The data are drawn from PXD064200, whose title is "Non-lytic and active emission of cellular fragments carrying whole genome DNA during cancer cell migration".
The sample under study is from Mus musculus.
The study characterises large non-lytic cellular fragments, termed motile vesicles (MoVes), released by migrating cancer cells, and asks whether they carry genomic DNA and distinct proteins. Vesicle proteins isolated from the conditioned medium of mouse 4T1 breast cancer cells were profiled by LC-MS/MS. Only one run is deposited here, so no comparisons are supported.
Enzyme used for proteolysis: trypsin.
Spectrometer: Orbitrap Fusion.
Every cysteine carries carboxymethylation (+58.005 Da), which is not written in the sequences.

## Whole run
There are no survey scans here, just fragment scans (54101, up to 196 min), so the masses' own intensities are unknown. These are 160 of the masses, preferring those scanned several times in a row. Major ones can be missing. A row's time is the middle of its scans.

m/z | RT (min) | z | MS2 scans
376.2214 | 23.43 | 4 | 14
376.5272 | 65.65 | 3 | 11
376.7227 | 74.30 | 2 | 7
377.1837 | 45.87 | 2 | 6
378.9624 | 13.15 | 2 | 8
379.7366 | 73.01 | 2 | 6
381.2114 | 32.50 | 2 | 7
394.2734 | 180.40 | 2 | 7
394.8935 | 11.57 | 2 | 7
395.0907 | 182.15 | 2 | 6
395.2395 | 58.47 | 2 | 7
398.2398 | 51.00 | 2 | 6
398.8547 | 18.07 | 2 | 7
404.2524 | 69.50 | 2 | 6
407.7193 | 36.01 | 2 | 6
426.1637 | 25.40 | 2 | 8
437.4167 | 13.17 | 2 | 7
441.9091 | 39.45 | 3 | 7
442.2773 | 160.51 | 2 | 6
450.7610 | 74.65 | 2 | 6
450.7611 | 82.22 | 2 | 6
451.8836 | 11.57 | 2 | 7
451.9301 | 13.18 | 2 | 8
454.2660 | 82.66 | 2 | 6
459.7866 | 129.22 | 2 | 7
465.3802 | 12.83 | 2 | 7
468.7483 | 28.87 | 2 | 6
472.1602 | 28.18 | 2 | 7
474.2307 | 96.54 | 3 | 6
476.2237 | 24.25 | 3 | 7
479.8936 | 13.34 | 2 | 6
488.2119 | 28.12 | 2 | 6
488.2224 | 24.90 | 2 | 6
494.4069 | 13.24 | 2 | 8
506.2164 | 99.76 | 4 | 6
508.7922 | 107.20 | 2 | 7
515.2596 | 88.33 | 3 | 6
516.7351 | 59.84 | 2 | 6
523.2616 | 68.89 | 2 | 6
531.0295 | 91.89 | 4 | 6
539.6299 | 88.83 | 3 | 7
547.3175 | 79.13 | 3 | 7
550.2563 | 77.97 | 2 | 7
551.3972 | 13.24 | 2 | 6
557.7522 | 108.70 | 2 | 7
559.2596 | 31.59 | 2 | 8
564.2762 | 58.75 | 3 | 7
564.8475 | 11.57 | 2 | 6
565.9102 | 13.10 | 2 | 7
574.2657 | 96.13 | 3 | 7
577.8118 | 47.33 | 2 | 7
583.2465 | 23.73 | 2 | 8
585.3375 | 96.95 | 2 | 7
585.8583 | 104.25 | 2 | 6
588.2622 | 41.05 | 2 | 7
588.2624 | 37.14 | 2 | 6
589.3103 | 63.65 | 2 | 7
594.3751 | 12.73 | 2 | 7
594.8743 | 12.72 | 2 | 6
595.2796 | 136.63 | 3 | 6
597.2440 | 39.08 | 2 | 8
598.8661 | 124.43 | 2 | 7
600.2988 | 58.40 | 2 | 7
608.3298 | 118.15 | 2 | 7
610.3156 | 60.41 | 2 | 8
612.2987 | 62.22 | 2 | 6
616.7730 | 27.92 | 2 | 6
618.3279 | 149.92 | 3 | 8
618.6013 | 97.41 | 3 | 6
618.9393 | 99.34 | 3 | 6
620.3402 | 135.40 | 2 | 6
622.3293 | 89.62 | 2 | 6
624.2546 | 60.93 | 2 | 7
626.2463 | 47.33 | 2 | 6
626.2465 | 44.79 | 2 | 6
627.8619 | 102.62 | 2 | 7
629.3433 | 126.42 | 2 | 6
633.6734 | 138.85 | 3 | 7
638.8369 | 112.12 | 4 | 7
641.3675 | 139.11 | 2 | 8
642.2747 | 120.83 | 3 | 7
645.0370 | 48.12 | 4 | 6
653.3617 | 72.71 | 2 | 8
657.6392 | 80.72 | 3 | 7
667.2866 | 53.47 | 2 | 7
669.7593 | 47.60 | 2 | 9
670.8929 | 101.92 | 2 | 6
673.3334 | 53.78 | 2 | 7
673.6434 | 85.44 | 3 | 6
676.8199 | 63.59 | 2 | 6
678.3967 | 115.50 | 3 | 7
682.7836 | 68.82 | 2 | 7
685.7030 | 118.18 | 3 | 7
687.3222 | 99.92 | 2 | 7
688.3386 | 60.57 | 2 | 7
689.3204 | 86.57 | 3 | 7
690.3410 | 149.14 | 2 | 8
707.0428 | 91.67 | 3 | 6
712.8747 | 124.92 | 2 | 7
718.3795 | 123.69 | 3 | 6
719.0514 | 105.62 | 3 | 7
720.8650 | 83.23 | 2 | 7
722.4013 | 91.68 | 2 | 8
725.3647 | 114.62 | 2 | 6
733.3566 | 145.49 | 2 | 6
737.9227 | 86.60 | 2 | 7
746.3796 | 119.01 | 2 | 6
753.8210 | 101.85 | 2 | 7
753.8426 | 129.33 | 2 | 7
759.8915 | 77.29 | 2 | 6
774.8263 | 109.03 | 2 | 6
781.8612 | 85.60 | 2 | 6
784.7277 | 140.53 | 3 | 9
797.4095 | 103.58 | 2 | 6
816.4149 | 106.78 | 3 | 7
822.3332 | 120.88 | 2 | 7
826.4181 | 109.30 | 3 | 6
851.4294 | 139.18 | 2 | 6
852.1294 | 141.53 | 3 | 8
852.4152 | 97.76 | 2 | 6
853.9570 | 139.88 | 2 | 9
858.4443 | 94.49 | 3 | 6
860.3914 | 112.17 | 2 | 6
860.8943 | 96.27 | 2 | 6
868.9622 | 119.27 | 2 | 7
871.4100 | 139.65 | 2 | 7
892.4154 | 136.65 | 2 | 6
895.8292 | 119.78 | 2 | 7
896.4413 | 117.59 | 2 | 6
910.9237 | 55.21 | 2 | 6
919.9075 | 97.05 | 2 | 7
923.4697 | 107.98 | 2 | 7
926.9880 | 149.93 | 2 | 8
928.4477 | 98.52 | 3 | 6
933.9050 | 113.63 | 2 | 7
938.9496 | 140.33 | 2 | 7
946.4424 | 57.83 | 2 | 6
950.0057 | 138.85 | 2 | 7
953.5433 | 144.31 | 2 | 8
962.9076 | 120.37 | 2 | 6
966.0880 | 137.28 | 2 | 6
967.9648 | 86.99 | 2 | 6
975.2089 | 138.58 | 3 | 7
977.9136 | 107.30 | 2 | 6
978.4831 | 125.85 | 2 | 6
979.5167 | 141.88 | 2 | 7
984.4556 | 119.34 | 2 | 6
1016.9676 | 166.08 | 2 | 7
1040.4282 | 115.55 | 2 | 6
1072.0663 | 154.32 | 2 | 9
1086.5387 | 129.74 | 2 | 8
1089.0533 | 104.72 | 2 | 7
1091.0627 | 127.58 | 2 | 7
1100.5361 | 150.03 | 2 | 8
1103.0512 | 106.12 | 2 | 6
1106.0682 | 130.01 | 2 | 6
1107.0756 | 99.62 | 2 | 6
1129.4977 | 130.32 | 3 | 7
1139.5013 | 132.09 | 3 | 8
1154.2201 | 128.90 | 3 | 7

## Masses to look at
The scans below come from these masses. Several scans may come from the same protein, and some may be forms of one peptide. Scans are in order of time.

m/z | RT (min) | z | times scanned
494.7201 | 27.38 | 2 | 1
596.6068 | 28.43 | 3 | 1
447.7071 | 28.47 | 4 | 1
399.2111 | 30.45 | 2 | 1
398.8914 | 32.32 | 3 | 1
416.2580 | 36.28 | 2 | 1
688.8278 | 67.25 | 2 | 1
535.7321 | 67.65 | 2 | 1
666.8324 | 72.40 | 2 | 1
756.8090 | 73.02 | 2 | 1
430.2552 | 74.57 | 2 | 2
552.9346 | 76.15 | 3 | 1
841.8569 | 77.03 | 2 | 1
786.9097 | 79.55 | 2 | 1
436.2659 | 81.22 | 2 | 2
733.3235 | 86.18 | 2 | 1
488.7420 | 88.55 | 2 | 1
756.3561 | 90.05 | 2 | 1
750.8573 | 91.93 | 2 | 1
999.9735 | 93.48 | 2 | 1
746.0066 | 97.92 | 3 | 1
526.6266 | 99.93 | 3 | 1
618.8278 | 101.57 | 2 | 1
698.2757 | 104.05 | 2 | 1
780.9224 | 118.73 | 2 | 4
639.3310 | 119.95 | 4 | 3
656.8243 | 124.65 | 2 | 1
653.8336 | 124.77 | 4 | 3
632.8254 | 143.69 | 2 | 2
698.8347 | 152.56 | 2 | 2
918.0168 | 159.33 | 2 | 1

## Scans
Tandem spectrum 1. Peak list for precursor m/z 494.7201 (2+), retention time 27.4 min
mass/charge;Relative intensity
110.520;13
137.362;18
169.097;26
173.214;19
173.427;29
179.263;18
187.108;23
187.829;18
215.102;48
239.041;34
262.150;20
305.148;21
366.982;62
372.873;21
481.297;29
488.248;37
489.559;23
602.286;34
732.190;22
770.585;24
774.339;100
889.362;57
Annotation: 262.150: y2, 488.248: y4, 602.286: y5, 774.339: y7, 889.362: y8, 215.102: b2, 187.108: a2
Interpretation: VDGDNPESR - 0.99
Source protein: Integrin beta-4 (Itgb4, A2A863)

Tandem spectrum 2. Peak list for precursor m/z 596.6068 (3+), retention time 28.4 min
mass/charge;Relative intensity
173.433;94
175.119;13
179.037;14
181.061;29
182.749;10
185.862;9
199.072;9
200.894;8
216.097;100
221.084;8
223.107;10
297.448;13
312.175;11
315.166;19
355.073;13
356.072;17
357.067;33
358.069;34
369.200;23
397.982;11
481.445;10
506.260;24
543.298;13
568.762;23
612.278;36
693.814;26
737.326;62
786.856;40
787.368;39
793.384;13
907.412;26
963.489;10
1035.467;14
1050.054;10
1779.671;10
Annotation: 175.119: y1, 312.175: y2, 369.200: y3, 506.260: y4, 907.412: y8, 1035.467: y9, 568.762: y10++, 612.278: y11++, 693.814: y12++, 737.326: y13++, 786.856: y14++, 216.097: b2, 315.166: b3, 199.072: b2-NH3
Interpretation: SQVSYSTQDNTAHGHR - 0.99
Source protein: Integrin beta-4 (Itgb4, A2A863)

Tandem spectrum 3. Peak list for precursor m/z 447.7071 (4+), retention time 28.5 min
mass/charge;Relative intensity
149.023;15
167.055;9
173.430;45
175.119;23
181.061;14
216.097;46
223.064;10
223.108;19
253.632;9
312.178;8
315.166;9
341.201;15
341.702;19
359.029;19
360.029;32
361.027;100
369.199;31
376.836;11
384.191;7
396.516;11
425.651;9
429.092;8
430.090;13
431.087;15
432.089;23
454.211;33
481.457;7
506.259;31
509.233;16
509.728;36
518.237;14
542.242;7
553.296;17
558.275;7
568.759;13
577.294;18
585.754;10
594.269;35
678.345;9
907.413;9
The same neutral mass as scan 2, at another charge and at about the same time. The peaks in common include that scan's b2, b3, y1, y2, y3, y4, y8 and y10++.
Annotation: 175.119: y1, 312.178: y2, 369.199: y3, 506.259: y4, 253.632: y4++, 577.294: y5, 678.345: y6, 907.413: y8, 454.211: y8++, 518.237: y9++, 568.759: y10++, 216.097: b2, 315.166: b3, 509.233: y9-H2O++, 509.728: y9-NH3++, 384.191: b4-H2O
Interpretation: SQVSYSTQDNTAHGHR - 0.99
Source protein: Integrin beta-4 (Itgb4, A2A863)

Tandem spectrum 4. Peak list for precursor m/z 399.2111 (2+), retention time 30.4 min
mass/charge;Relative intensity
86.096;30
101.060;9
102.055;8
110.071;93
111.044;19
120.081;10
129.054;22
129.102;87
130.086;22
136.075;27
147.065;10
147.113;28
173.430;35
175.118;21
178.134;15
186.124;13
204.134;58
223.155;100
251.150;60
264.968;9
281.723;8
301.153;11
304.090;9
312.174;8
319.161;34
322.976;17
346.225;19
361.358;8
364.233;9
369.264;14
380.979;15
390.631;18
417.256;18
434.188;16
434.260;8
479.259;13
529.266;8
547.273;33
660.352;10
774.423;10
Annotation: 147.113: y1, 204.134: y2, 319.161: y3, 434.188: y4, 547.273: y5, 660.352: y6, 251.150: b2, 364.233: b3, 479.259: b4, 129.102: y1-H2O, 130.086: y1-NH3, 186.124: y2-H2O, 529.266: y5-H2O, 346.225: b3-H2O, 223.155: a2, 86.096: imm. L/I, 110.071: imm. H
Interpretation: HILDN(+0.98)GK - 0.99
Source protein: Integrin beta-4 (Itgb4, A2A863)

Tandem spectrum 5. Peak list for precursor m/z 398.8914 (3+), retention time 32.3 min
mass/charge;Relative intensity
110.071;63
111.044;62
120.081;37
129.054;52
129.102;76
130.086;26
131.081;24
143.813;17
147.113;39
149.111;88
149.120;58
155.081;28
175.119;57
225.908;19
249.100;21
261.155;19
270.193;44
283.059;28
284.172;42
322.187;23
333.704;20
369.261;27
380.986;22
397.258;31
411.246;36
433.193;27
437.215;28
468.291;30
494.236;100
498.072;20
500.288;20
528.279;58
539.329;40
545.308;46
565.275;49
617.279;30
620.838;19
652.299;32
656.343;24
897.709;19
Annotation: 147.113: y1, 284.172: y2, 397.258: y3, 468.291: y4, 539.329: y5, 270.193: b2, 528.279: b4, 656.343: b5, 129.102: y1-H2O, 130.086: y1-NH3, 500.288: a4, 322.187: internal ALH, 110.071: imm. H
Interpretation: RLEEQAALHK - 0.98
Source protein: Plectin (Plec, Q9QXS1)

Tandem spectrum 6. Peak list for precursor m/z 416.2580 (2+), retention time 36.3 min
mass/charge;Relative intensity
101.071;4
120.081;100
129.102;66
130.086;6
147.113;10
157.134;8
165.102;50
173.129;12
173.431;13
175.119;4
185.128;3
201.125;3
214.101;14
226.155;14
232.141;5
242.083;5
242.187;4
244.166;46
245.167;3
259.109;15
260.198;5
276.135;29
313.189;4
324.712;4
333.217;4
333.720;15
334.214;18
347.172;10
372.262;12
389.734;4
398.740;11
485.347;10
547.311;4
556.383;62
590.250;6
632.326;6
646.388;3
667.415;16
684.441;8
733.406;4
Annotation: 147.113: y1, 244.166: y2, 372.262: y3, 485.347: y4, 556.383: y5, 684.441: y6, 276.135: b2, 347.172: b3, 129.102: y1-H2O, 130.086: y1-NH3, 226.155: y2-H2O, 667.415: y6-NH3, 334.214: y6-NH3++, 259.109: b2-NH3, 157.134: internal AL-CO, 185.128: internal AL, 242.187: internal LK, 313.189: internal QAL, 101.071: imm. Q, 120.081: imm. F
Interpretation: FQALKPK - 0.99
Source protein: EH domain-containing protein 1 (Ehd1, Q9WVK4)

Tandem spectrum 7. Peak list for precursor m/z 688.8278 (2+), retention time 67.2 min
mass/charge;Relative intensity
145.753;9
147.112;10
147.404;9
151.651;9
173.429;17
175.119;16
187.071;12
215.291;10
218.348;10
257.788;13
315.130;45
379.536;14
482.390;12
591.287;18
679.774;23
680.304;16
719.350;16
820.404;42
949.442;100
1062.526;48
Annotation: none
Interpretation: unidentified

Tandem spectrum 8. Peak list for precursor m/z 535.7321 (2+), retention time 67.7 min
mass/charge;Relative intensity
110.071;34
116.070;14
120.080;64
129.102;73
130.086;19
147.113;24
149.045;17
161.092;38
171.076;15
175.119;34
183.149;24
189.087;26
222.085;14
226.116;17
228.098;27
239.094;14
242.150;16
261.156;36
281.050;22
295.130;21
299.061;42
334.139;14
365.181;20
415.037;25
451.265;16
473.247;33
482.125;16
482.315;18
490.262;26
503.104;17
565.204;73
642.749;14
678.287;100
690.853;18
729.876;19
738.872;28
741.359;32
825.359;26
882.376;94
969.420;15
Annotation: 175.119: y1, 565.204: y4, 678.287: y5, 825.359: y6, 882.376: y7, 189.087: b2, 171.076: b2-H2O, 228.098: b3-H2O, 161.092: a2, 120.080: imm. F
Interpretation: TSGFLCNDR - 0.99
Source protein: Integrin beta-4 (Itgb4, A2A863)

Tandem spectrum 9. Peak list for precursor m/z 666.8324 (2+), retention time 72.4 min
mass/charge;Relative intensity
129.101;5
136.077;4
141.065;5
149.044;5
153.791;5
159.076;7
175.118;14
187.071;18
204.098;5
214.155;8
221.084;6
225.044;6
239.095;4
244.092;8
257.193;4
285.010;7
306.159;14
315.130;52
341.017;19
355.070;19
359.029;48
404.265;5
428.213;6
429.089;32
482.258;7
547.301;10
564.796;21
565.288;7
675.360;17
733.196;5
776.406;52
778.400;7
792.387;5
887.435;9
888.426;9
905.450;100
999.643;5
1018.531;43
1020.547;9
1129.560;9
Annotation: 175.118: y1, 306.159: y2, 547.301: y4, 675.360: y5, 776.406: y6, 905.450: y7, 1018.531: y8, 187.071: b2, 315.130: b3, 428.213: b4, 887.435: y7-H2O, 888.426: y7-NH3, 1129.560: y9-NH3, 564.796: y9-H2O++, 565.288: y9-NH3++, 159.076: a2, 244.092: internal DQ
Interpretation: ADQIETQQLMR - 0.99
Source protein: EH domain-containing protein 1 (Ehd1, Q9WVK4) (or a close relative)

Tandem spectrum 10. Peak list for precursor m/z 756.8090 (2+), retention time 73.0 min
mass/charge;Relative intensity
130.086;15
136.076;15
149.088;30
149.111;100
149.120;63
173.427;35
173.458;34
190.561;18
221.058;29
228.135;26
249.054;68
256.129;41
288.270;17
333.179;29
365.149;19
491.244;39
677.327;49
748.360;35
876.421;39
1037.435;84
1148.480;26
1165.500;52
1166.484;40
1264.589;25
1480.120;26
Annotation: 333.179: y3, 491.244: y5, 677.327: y6, 748.360: y7, 876.421: y8, 1037.435: y9, 1165.500: y10, 249.054: b2, 130.086: y1-NH3, 1148.480: y10-NH3, 221.058: a2, 228.135: internal VQ
Interpretation: SCVQCQAWGTGEK - 0.99
Source protein: Integrin beta-4 (Itgb4, A2A863)

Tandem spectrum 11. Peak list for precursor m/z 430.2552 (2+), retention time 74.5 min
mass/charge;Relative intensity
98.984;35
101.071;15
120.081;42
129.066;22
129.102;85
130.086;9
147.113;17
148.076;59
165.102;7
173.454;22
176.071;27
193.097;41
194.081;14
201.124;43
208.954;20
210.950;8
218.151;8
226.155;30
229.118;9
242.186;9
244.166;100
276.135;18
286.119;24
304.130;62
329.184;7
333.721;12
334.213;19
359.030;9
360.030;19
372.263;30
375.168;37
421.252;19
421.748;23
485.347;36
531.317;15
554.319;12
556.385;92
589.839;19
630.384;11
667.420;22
Compared with scan 6, this peptide measures about 27.99 Da heavier. Recurring here: scan 6's y1, y2, y3, y4 and y5. Moved by the same mass: that scan's b2 to 304.130, b3 to 375.168.
Annotation: 147.113: y1, 244.166: y2, 372.263: y3, 485.347: y4, 556.385: y5, 176.071: b1, 304.130: b2, 375.168: b3, 129.102: y1-H2O, 130.086: y1-NH3, 226.155: y2-H2O, 667.420: y6-NH3, 334.213: y6-NH3++, 286.119: b2-H2O, 148.076: a1, 276.135: a2, 421.252: parent-H2O++, 421.748: parent-NH3++, 242.186: internal LK, 101.071: imm. Q, 120.081: imm. F
Interpretation: (+27.99)-FQALKPK - 0.90
Source protein: EH domain-containing protein 1 (Ehd1, Q9WVK4)

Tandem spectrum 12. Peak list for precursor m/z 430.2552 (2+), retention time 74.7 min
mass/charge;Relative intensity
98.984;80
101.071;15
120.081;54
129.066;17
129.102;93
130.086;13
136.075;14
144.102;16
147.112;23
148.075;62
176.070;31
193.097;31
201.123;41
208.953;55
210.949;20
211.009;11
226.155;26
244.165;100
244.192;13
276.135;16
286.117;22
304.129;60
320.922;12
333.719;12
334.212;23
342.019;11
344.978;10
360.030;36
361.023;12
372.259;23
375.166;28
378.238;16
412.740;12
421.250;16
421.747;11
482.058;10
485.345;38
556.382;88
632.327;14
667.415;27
Same precursor as scan 11 and at about the same time. Shared peaks include that scan's b1, b2, b3, y1, y2, y3, y4 and y5.
Annotation: 147.112: y1, 244.165: y2, 372.259: y3, 485.345: y4, 556.382: y5, 176.070: b1, 304.129: b2, 375.166: b3, 129.102: y1-H2O, 130.086: y1-NH3, 226.155: y2-H2O, 667.415: y6-NH3, 334.212: y6-NH3++, 286.117: b2-H2O, 148.075: a1, 276.135: a2, 421.250: parent-H2O++, 421.747: parent-NH3++, 101.071: imm. Q, 120.081: imm. F
Interpretation: (+27.99)-FQALKPK - 0.90
Source protein: EH domain-containing protein 1 (Ehd1, Q9WVK4)

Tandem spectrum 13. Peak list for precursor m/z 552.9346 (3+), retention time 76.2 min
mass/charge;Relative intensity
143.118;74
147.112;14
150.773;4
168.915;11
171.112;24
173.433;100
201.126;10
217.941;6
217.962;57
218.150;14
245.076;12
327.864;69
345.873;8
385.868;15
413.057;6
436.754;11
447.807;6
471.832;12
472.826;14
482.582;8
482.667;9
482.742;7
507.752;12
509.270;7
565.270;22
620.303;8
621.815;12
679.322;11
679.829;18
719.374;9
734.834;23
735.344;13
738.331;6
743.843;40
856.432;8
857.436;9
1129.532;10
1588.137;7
Annotation: 147.112: y1, 218.150: y2, 620.303: y5, 719.374: y6, 856.432: y7, 507.752: y9++, 1129.532: y10, 565.270: y10++, 621.815: y11++, 679.322: y12++, 743.843: y13++, 171.112: b2, 201.126: y2-NH3, 734.834: y13-H2O++, 143.118: a2, 245.076: internal ED, 679.829: y12++ isotope, 857.436: y7 isotope
Interpretation: AVEDIDGTHVCQLAK - 0.99
Source protein: Integrin beta-4 (Itgb4, A2A863)

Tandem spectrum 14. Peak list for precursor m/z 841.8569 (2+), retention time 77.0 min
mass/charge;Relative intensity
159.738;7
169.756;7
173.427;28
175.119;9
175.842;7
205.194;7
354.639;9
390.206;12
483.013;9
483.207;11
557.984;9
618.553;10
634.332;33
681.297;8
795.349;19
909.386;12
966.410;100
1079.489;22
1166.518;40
Annotation: 175.119: y1, 390.206: y3, 634.332: y5, 795.349: y6, 909.386: y7, 966.410: y8, 1079.489: y9, 1166.518: y10
Interpretation: AGSDGESIGNCPFSQR - 0.99
Source protein: Chloride intracellular channel protein 4 (Clic4, Q9QYB1)

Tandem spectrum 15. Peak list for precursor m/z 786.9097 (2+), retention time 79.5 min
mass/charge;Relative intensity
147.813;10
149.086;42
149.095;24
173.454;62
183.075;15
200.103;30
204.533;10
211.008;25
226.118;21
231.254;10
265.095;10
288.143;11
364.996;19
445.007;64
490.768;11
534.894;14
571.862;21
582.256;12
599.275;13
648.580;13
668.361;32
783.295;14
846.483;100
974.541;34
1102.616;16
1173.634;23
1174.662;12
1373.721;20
Annotation: 846.483: y7, 974.541: y8, 1102.616: y9, 1173.634: y10, 1373.721: y12, 200.103: b2, 599.275: b6, 183.075: b2-NH3, 582.256: b6-NH3
Interpretation: AQAEAQQPVFNTLR - 0.90
Source protein: Plectin (Plec, Q9QXS1)

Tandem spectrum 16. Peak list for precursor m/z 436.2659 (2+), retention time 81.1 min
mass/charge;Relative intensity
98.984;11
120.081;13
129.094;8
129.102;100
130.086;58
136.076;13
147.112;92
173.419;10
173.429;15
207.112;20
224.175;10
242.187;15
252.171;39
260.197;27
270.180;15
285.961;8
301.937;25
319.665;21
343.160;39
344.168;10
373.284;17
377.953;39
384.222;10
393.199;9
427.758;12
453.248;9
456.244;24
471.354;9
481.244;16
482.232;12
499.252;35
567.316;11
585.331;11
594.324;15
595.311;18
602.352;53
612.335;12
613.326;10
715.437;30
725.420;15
Annotation: 147.112: y1, 260.197: y2, 373.284: y3, 602.352: y5, 715.437: y6, 270.180: b2, 384.222: b3, 499.252: b4, 612.335: b5, 725.420: b6, 130.086: y1-NH3, 585.331: y5-NH3, 252.171: b2-H2O, 481.244: b4-H2O, 482.232: b4-NH3, 594.324: b5-H2O, 595.311: b5-NH3, 129.102: a1, 242.187: a2, 427.758: parent-NH3++, 343.160: internal LND, 456.244: internal LNDL
Interpretation: (+27.99)-KLNDLIK - 0.90
Source protein: EH domain-containing protein 1 (Ehd1, Q9WVK4) (or a close relative)

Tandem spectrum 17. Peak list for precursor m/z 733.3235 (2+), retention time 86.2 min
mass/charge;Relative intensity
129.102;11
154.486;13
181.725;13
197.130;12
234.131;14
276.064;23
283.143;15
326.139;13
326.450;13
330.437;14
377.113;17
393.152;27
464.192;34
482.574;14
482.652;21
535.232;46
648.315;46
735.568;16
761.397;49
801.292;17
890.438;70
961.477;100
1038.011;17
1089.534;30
Annotation: 393.152: y3, 464.192: y4, 535.232: y5, 648.315: y6, 761.397: y7, 890.438: y8, 961.477: y9, 1089.534: y10, 276.064: b2, 377.113: b3
Interpretation: CNTQAELLAAGCR - 0.99
Source protein: Integrin beta-4 (Itgb4, A2A863)

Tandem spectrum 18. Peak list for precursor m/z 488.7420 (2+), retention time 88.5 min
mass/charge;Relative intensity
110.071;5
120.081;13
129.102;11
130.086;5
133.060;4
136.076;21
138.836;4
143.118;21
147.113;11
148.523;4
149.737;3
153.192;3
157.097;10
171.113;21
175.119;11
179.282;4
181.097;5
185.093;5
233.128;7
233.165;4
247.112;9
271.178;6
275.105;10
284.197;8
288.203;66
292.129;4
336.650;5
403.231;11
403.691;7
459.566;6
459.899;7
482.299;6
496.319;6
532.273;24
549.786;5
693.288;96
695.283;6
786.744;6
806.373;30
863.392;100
Annotation: 175.119: y1, 288.203: y2, 403.231: y3, 532.273: y4, 693.288: y5, 806.373: y6, 403.691: y6++, 863.392: y7, 171.113: b2, 284.197: b3, 271.178: y2-NH3, 143.118: a2, 247.112: internal LC-CO, 275.105: internal LC
Interpretation: LGLCEDLR - 0.99
Source protein: Integrin beta-4 (Itgb4, A2A863)

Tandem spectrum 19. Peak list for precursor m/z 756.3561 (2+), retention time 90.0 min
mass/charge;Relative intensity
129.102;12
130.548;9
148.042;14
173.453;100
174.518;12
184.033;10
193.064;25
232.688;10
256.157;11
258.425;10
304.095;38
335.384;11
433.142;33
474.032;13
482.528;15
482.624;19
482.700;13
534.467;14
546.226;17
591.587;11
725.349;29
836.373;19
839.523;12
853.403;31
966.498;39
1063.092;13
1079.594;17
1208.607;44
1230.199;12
Annotation: 725.349: y6, 853.403: y7, 966.498: y8, 1079.594: y9, 1208.607: y10, 304.095: b2, 433.142: b3, 546.226: b4, 129.102: y1-H2O, 836.373: y7-NH3, 148.042: a1
Interpretation: (+27.99)-M(+15.99)QELLQTQDFSK - 0.35
Source protein: EH domain-containing protein 1 (Ehd1, Q9WVK4), if the peptide is right

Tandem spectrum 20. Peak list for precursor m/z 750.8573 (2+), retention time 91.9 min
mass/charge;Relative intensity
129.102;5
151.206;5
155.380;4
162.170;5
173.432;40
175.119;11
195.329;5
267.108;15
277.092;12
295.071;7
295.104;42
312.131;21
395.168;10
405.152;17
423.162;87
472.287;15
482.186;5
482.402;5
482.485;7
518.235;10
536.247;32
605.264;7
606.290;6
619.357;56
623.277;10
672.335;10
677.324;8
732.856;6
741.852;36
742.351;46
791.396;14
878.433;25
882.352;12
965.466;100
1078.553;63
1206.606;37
Annotation: 175.119: y1, 472.287: y4, 619.357: y5, 791.396: y7, 878.433: y8, 965.466: y9, 1078.553: y10, 1206.606: y11, 672.335: y12++, 295.104: b2, 423.162: b3, 536.247: b4, 623.277: b5, 882.352: b8, 277.092: b2-H2O, 405.152: b3-H2O, 518.235: b4-H2O, 605.264: b5-H2O, 267.108: a2, 395.168: a3, 741.852: parent-H2O++, 742.351: parent-NH3++
Interpretation: (+27.99)-EHQISSGDFPSLR - 0.90
Source protein: EH domain-containing protein 1 (Ehd1, Q9WVK4)

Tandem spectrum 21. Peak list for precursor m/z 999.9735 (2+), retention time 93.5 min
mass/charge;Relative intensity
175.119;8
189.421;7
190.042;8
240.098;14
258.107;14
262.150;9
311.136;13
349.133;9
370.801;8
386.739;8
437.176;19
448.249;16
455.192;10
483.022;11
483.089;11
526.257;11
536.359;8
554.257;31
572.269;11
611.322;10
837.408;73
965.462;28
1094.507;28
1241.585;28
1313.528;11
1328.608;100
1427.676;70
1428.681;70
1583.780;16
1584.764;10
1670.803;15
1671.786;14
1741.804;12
Annotation: 175.119: y1, 262.150: y2, 448.249: y4, 611.322: y5, 837.408: y7, 965.462: y8, 1094.507: y9, 1241.585: y10, 1328.608: y11, 1427.676: y12, 1583.780: y14, 1670.803: y15, 1741.804: y16, 258.107: b2, 572.269: b6, 240.098: b2-H2O, 311.136: b3-H2O, 455.192: b5-H2O, 554.257: b6-H2O, 1428.681: y12 isotope
Interpretation: EQASGVVSFEQPEYSVSR - 0.99
Source protein: Integrin beta-4 (Itgb4, A2A863)

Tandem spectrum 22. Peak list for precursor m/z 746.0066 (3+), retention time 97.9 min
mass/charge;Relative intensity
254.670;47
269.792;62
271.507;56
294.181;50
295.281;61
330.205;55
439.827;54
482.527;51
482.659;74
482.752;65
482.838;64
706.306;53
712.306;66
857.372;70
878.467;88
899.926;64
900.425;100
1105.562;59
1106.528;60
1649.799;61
Annotation: none
Interpretation: not identified

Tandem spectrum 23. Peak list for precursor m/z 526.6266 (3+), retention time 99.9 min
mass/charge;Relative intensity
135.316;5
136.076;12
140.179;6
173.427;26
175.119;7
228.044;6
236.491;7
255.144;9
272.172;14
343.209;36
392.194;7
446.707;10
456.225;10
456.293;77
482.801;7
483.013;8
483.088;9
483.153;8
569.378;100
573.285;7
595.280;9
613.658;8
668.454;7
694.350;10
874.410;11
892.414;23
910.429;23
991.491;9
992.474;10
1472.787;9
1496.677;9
Annotation: 175.119: y1, 272.172: y2, 343.209: y3, 456.293: y4, 569.378: y5, 595.280: b5, 694.350: b6, 910.429: b8, 255.144: y2-NH3, 892.414: b8-H2O, 446.707: b8-H2O++, 991.491: b9-H2O, 992.474: b9-NH3
Interpretation: QDHTIVDTVLLAPR - 0.99
Source protein: Integrin beta-4 (Itgb4, A2A863)

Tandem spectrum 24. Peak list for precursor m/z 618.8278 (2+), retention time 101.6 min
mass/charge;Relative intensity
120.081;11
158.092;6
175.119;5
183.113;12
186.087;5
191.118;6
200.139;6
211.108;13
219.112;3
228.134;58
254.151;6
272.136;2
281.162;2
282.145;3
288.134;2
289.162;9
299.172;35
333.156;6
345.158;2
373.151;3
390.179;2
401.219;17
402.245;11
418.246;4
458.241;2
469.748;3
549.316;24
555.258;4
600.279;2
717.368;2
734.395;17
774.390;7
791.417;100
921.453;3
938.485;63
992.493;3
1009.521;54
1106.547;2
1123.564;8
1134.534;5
Annotation: 175.119: y1, 289.162: y2, 402.245: y3, 549.316: y4, 734.395: y6, 791.417: y7, 938.485: y8, 469.748: y8++, 1009.521: y9, 1123.564: y10, 228.134: b2, 299.172: b3, 158.092: y1-NH3, 272.136: y2-NH3, 717.368: y6-NH3, 774.390: y7-NH3, 921.453: y8-NH3, 992.493: y9-NH3, 1106.547: y10-NH3, 211.108: b2-NH3, 281.162: b3-H2O, 282.145: b3-NH3, 600.279: b6-NH3, 200.139: a2, 186.087: internal NA, 191.118: internal AF-CO, 219.112: internal AF, 333.156: internal NAF, 390.179: internal NAFG, 120.081: imm. F
Interpretation: LNAFGNAFLNR - 0.99
Source protein: EH domain-containing protein 1 (Ehd1, Q9WVK4) (or a close relative)

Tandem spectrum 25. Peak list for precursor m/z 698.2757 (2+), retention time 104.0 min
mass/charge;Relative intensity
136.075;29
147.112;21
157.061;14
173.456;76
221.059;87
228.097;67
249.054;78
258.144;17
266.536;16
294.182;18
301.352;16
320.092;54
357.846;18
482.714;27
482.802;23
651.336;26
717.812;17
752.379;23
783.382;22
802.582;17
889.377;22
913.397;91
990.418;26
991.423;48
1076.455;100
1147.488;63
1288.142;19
Annotation: 147.112: y1, 294.182: y2, 651.336: y5, 752.379: y6, 913.397: y7, 1076.455: y8, 1147.488: y9, 249.054: b2, 320.092: b3, 221.059: a2, 136.075: imm. Y
Interpretation: SCAYCTDELFK - 0.99
Source protein: Integrin beta-4 (Itgb4, A2A863)

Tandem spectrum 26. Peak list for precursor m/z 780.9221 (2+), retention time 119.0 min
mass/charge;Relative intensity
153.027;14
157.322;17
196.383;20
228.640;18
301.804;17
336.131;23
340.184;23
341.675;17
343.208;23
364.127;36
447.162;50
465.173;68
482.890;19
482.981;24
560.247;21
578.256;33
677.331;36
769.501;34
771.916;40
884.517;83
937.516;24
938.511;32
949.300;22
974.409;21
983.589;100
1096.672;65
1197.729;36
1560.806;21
Against scan 23, this peptide measures about 17.03 Da lighter. Shared peaks include that scan's y3. Moved by the same mass: scan 23's b5 to 578.256, b6 to 677.331.
Annotation: 343.208: y3, 769.501: y7, 884.517: y8, 983.589: y9, 1096.672: y10, 1197.729: y11, 364.127: b3, 465.173: b4, 578.256: b5, 677.331: b6, 447.162: b4-H2O, 560.247: b5-H2O, 336.131: a3, 771.916: parent-H2O++
Interpretation: (-17.03)-QDHTIVDTVLLAPR - 0.90
Source protein: Integrin beta-4 (Itgb4, A2A863)

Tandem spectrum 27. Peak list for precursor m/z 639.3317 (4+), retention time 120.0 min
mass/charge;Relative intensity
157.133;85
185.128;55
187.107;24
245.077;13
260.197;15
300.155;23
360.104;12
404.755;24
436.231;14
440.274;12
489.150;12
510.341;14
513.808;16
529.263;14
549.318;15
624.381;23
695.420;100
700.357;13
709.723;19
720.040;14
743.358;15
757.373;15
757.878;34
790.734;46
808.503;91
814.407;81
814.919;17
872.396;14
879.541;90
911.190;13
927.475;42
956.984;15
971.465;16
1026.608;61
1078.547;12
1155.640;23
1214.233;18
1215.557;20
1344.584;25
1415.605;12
Annotation: 260.197: y2, 510.341: y4, 624.381: y5, 695.420: y6, 808.503: y7, 404.755: y7++, 879.541: y8, 440.274: y8++, 1026.608: y9, 513.808: y9++, 1155.640: y10, 700.357: y12++, 757.878: y13++, 956.984: y17++, 1078.547: y19++, 790.734: y21+++, 185.128: b2, 300.155: b3, 757.373: b7, 927.475: b9, 157.133: a2, 245.077: internal DE, 360.104: internal DDE, 436.231: internal LANH
Interpretation: LADVDKDGLLDDEEFALANHLIK - 0.99
Source protein: EH domain-containing protein 1 (Ehd1, Q9WVK4)

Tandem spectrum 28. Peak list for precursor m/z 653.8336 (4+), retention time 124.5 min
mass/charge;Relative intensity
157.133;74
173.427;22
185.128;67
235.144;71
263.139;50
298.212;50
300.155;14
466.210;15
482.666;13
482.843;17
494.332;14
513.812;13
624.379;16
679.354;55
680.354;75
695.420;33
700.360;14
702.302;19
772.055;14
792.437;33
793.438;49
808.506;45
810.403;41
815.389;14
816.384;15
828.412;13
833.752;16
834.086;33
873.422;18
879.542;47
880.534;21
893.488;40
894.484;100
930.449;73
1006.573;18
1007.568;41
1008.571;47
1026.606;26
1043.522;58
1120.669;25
Annotation: none
Interpretation: unknown

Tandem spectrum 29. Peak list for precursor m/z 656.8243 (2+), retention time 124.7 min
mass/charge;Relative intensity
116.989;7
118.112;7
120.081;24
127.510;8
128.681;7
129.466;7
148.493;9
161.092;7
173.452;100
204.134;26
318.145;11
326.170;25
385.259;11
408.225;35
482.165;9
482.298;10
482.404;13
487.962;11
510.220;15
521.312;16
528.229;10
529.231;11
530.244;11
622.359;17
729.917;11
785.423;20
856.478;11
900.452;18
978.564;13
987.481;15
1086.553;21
Annotation: 204.134: y2, 408.225: y4, 521.312: y5, 622.359: y6, 785.423: y7, 900.452: y8, 987.481: y9, 326.170: b3, 528.229: b5, 510.220: b5-H2O, 120.081: imm. F
Interpretation: (-17.03)-QLTSDYTIGFGK - 0.99
Source protein: Integrin beta-4 (Itgb4, A2A863)

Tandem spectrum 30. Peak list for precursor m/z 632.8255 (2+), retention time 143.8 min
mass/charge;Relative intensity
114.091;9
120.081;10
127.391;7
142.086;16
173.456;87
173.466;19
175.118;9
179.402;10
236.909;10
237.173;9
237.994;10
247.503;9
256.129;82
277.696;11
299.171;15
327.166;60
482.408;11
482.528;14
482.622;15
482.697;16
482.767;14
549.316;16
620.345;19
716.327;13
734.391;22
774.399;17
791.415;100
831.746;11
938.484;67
Relative to scan 24, this peptide measures about 28.00 Da heavier. The peaks in common include that scan's y1, y4, y6, y7 and y8. Shifted by that mass: scan 24's b2 to 256.129, b3 to 327.166.
Annotation: 175.118: y1, 549.316: y4, 620.345: y5, 734.391: y6, 791.415: y7, 938.484: y8, 142.086: b1, 256.129: b2, 327.166: b3, 114.091: a1, 299.171: a3, 120.081: imm. F
Interpretation: (+27.99)-LNAFGNAFLNR - 0.90
Source protein: EH domain-containing protein 1 (Ehd1, Q9WVK4) (or a close relative)

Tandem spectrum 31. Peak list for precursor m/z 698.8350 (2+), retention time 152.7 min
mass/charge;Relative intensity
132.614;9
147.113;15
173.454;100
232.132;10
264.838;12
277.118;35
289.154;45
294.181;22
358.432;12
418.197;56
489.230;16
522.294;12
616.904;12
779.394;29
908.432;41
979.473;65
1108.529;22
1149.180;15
Annotation: 147.113: y1, 294.181: y2, 522.294: y4, 779.394: y6, 908.432: y7, 979.473: y8, 289.154: b2, 418.197: b3, 489.230: b4, 277.118: internal FE
Interpretation: (+27.99)-LFEAEEQDLFK - 0.90
Source protein: EH domain-containing protein 1 (Ehd1, Q9WVK4)

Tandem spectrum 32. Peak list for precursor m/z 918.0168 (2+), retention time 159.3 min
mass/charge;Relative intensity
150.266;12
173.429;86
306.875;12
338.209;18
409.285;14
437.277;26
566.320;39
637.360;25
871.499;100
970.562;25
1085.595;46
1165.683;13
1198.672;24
Annotation: 871.499: y9, 970.562: y10, 1085.595: y11, 1198.672: y12, 338.209: b3, 437.277: b4, 566.320: b5, 637.360: b6, 409.285: a4
Interpretation: (-17.03)-QLLVEAIDVPVGTATLGR - 0.90
Source protein: Integrin beta-4 (Itgb4, A2A863)

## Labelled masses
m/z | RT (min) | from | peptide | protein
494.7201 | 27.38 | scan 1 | VDGDNPESR | Itgb4
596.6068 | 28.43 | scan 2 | SQVSYSTQDNTAHGHR | Itgb4
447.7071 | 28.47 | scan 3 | SQVSYSTQDNTAHGHR | Itgb4
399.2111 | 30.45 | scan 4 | HILDN(+0.98)GK | Itgb4
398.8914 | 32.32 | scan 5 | RLEEQAALHK | Plec
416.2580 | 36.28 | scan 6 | FQALKPK | Ehd1
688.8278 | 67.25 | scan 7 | no label | -
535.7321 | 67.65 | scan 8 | TSGFLCNDR | Itgb4
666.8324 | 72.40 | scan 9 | ADQIETQQLMR | Ehd1 (or a close relative)
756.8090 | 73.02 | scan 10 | SCVQCQAWGTGEK | Itgb4
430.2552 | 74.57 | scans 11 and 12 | (+27.99)-FQALKPK | Ehd1
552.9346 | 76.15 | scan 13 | AVEDIDGTHVCQLAK | Itgb4
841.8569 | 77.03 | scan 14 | AGSDGESIGNCPFSQR | Clic4
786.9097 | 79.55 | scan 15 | AQAEAQQPVFNTLR | Plec
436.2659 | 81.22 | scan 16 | (+27.99)-KLNDLIK | Ehd1 (or a close relative)
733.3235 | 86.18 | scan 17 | CNTQAELLAAGCR | Itgb4
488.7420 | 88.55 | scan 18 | LGLCEDLR | Itgb4
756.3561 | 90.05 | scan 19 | (+27.99)-M(+15.99)QELLQTQDFSK (only a guess) | Ehd1, if the peptide is right
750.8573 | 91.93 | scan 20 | (+27.99)-EHQISSGDFPSLR | Ehd1
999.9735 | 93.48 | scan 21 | EQASGVVSFEQPEYSVSR | Itgb4
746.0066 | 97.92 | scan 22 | no label | -
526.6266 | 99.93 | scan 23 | QDHTIVDTVLLAPR | Itgb4
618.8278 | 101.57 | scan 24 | LNAFGNAFLNR | Ehd1 (or a close relative)
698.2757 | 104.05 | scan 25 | SCAYCTDELFK | Itgb4
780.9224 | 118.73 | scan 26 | (-17.03)-QDHTIVDTVLLAPR | Itgb4
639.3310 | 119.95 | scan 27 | LADVDKDGLLDDEEFALANHLIK | Ehd1
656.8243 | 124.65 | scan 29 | (-17.03)-QLTSDYTIGFGK | Itgb4
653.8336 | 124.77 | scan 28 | no label | -
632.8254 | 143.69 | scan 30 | (+27.99)-LNAFGNAFLNR | Ehd1 (or a close relative)
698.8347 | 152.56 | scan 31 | (+27.99)-LFEAEEQDLFK | Ehd1
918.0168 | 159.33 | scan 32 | (-17.03)-QLLVEAIDVPVGTATLGR | Itgb4

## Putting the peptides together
- Scans 1, 2, 3, 4, 8, 10, 13, 17, 18, 21, 23, 25, 26, 29 and 32: 13 peptides of Integrin beta-4 (Itgb4, A2A863). These scans cover residues 48-58, 62-74, 163-174, 415-429, 548-556, 625-645, 881-894, 961-978, 988-1005, 1017-1039 and 1688-1696 of its 1818 residues.
- Scans 5 and 15: 2 peptides of Plectin (Plec, Q9QXS1). These scans cover residues 1282-1295 and 2024-2033 of its 4691 residues.
- Scans 6, 9, 11, 12, 16, 20, 24, 27, 30 and 31: 7 peptides of EH domain-containing protein 1 (Ehd1, Q9WVK4). These scans cover residues 125-135, 221-231, 270-280, 293-299, 345-357, 371-377 and 487-509 of its 534 residues. 3 of the peptides could also come from a close relative. Scan 19 may belong here too.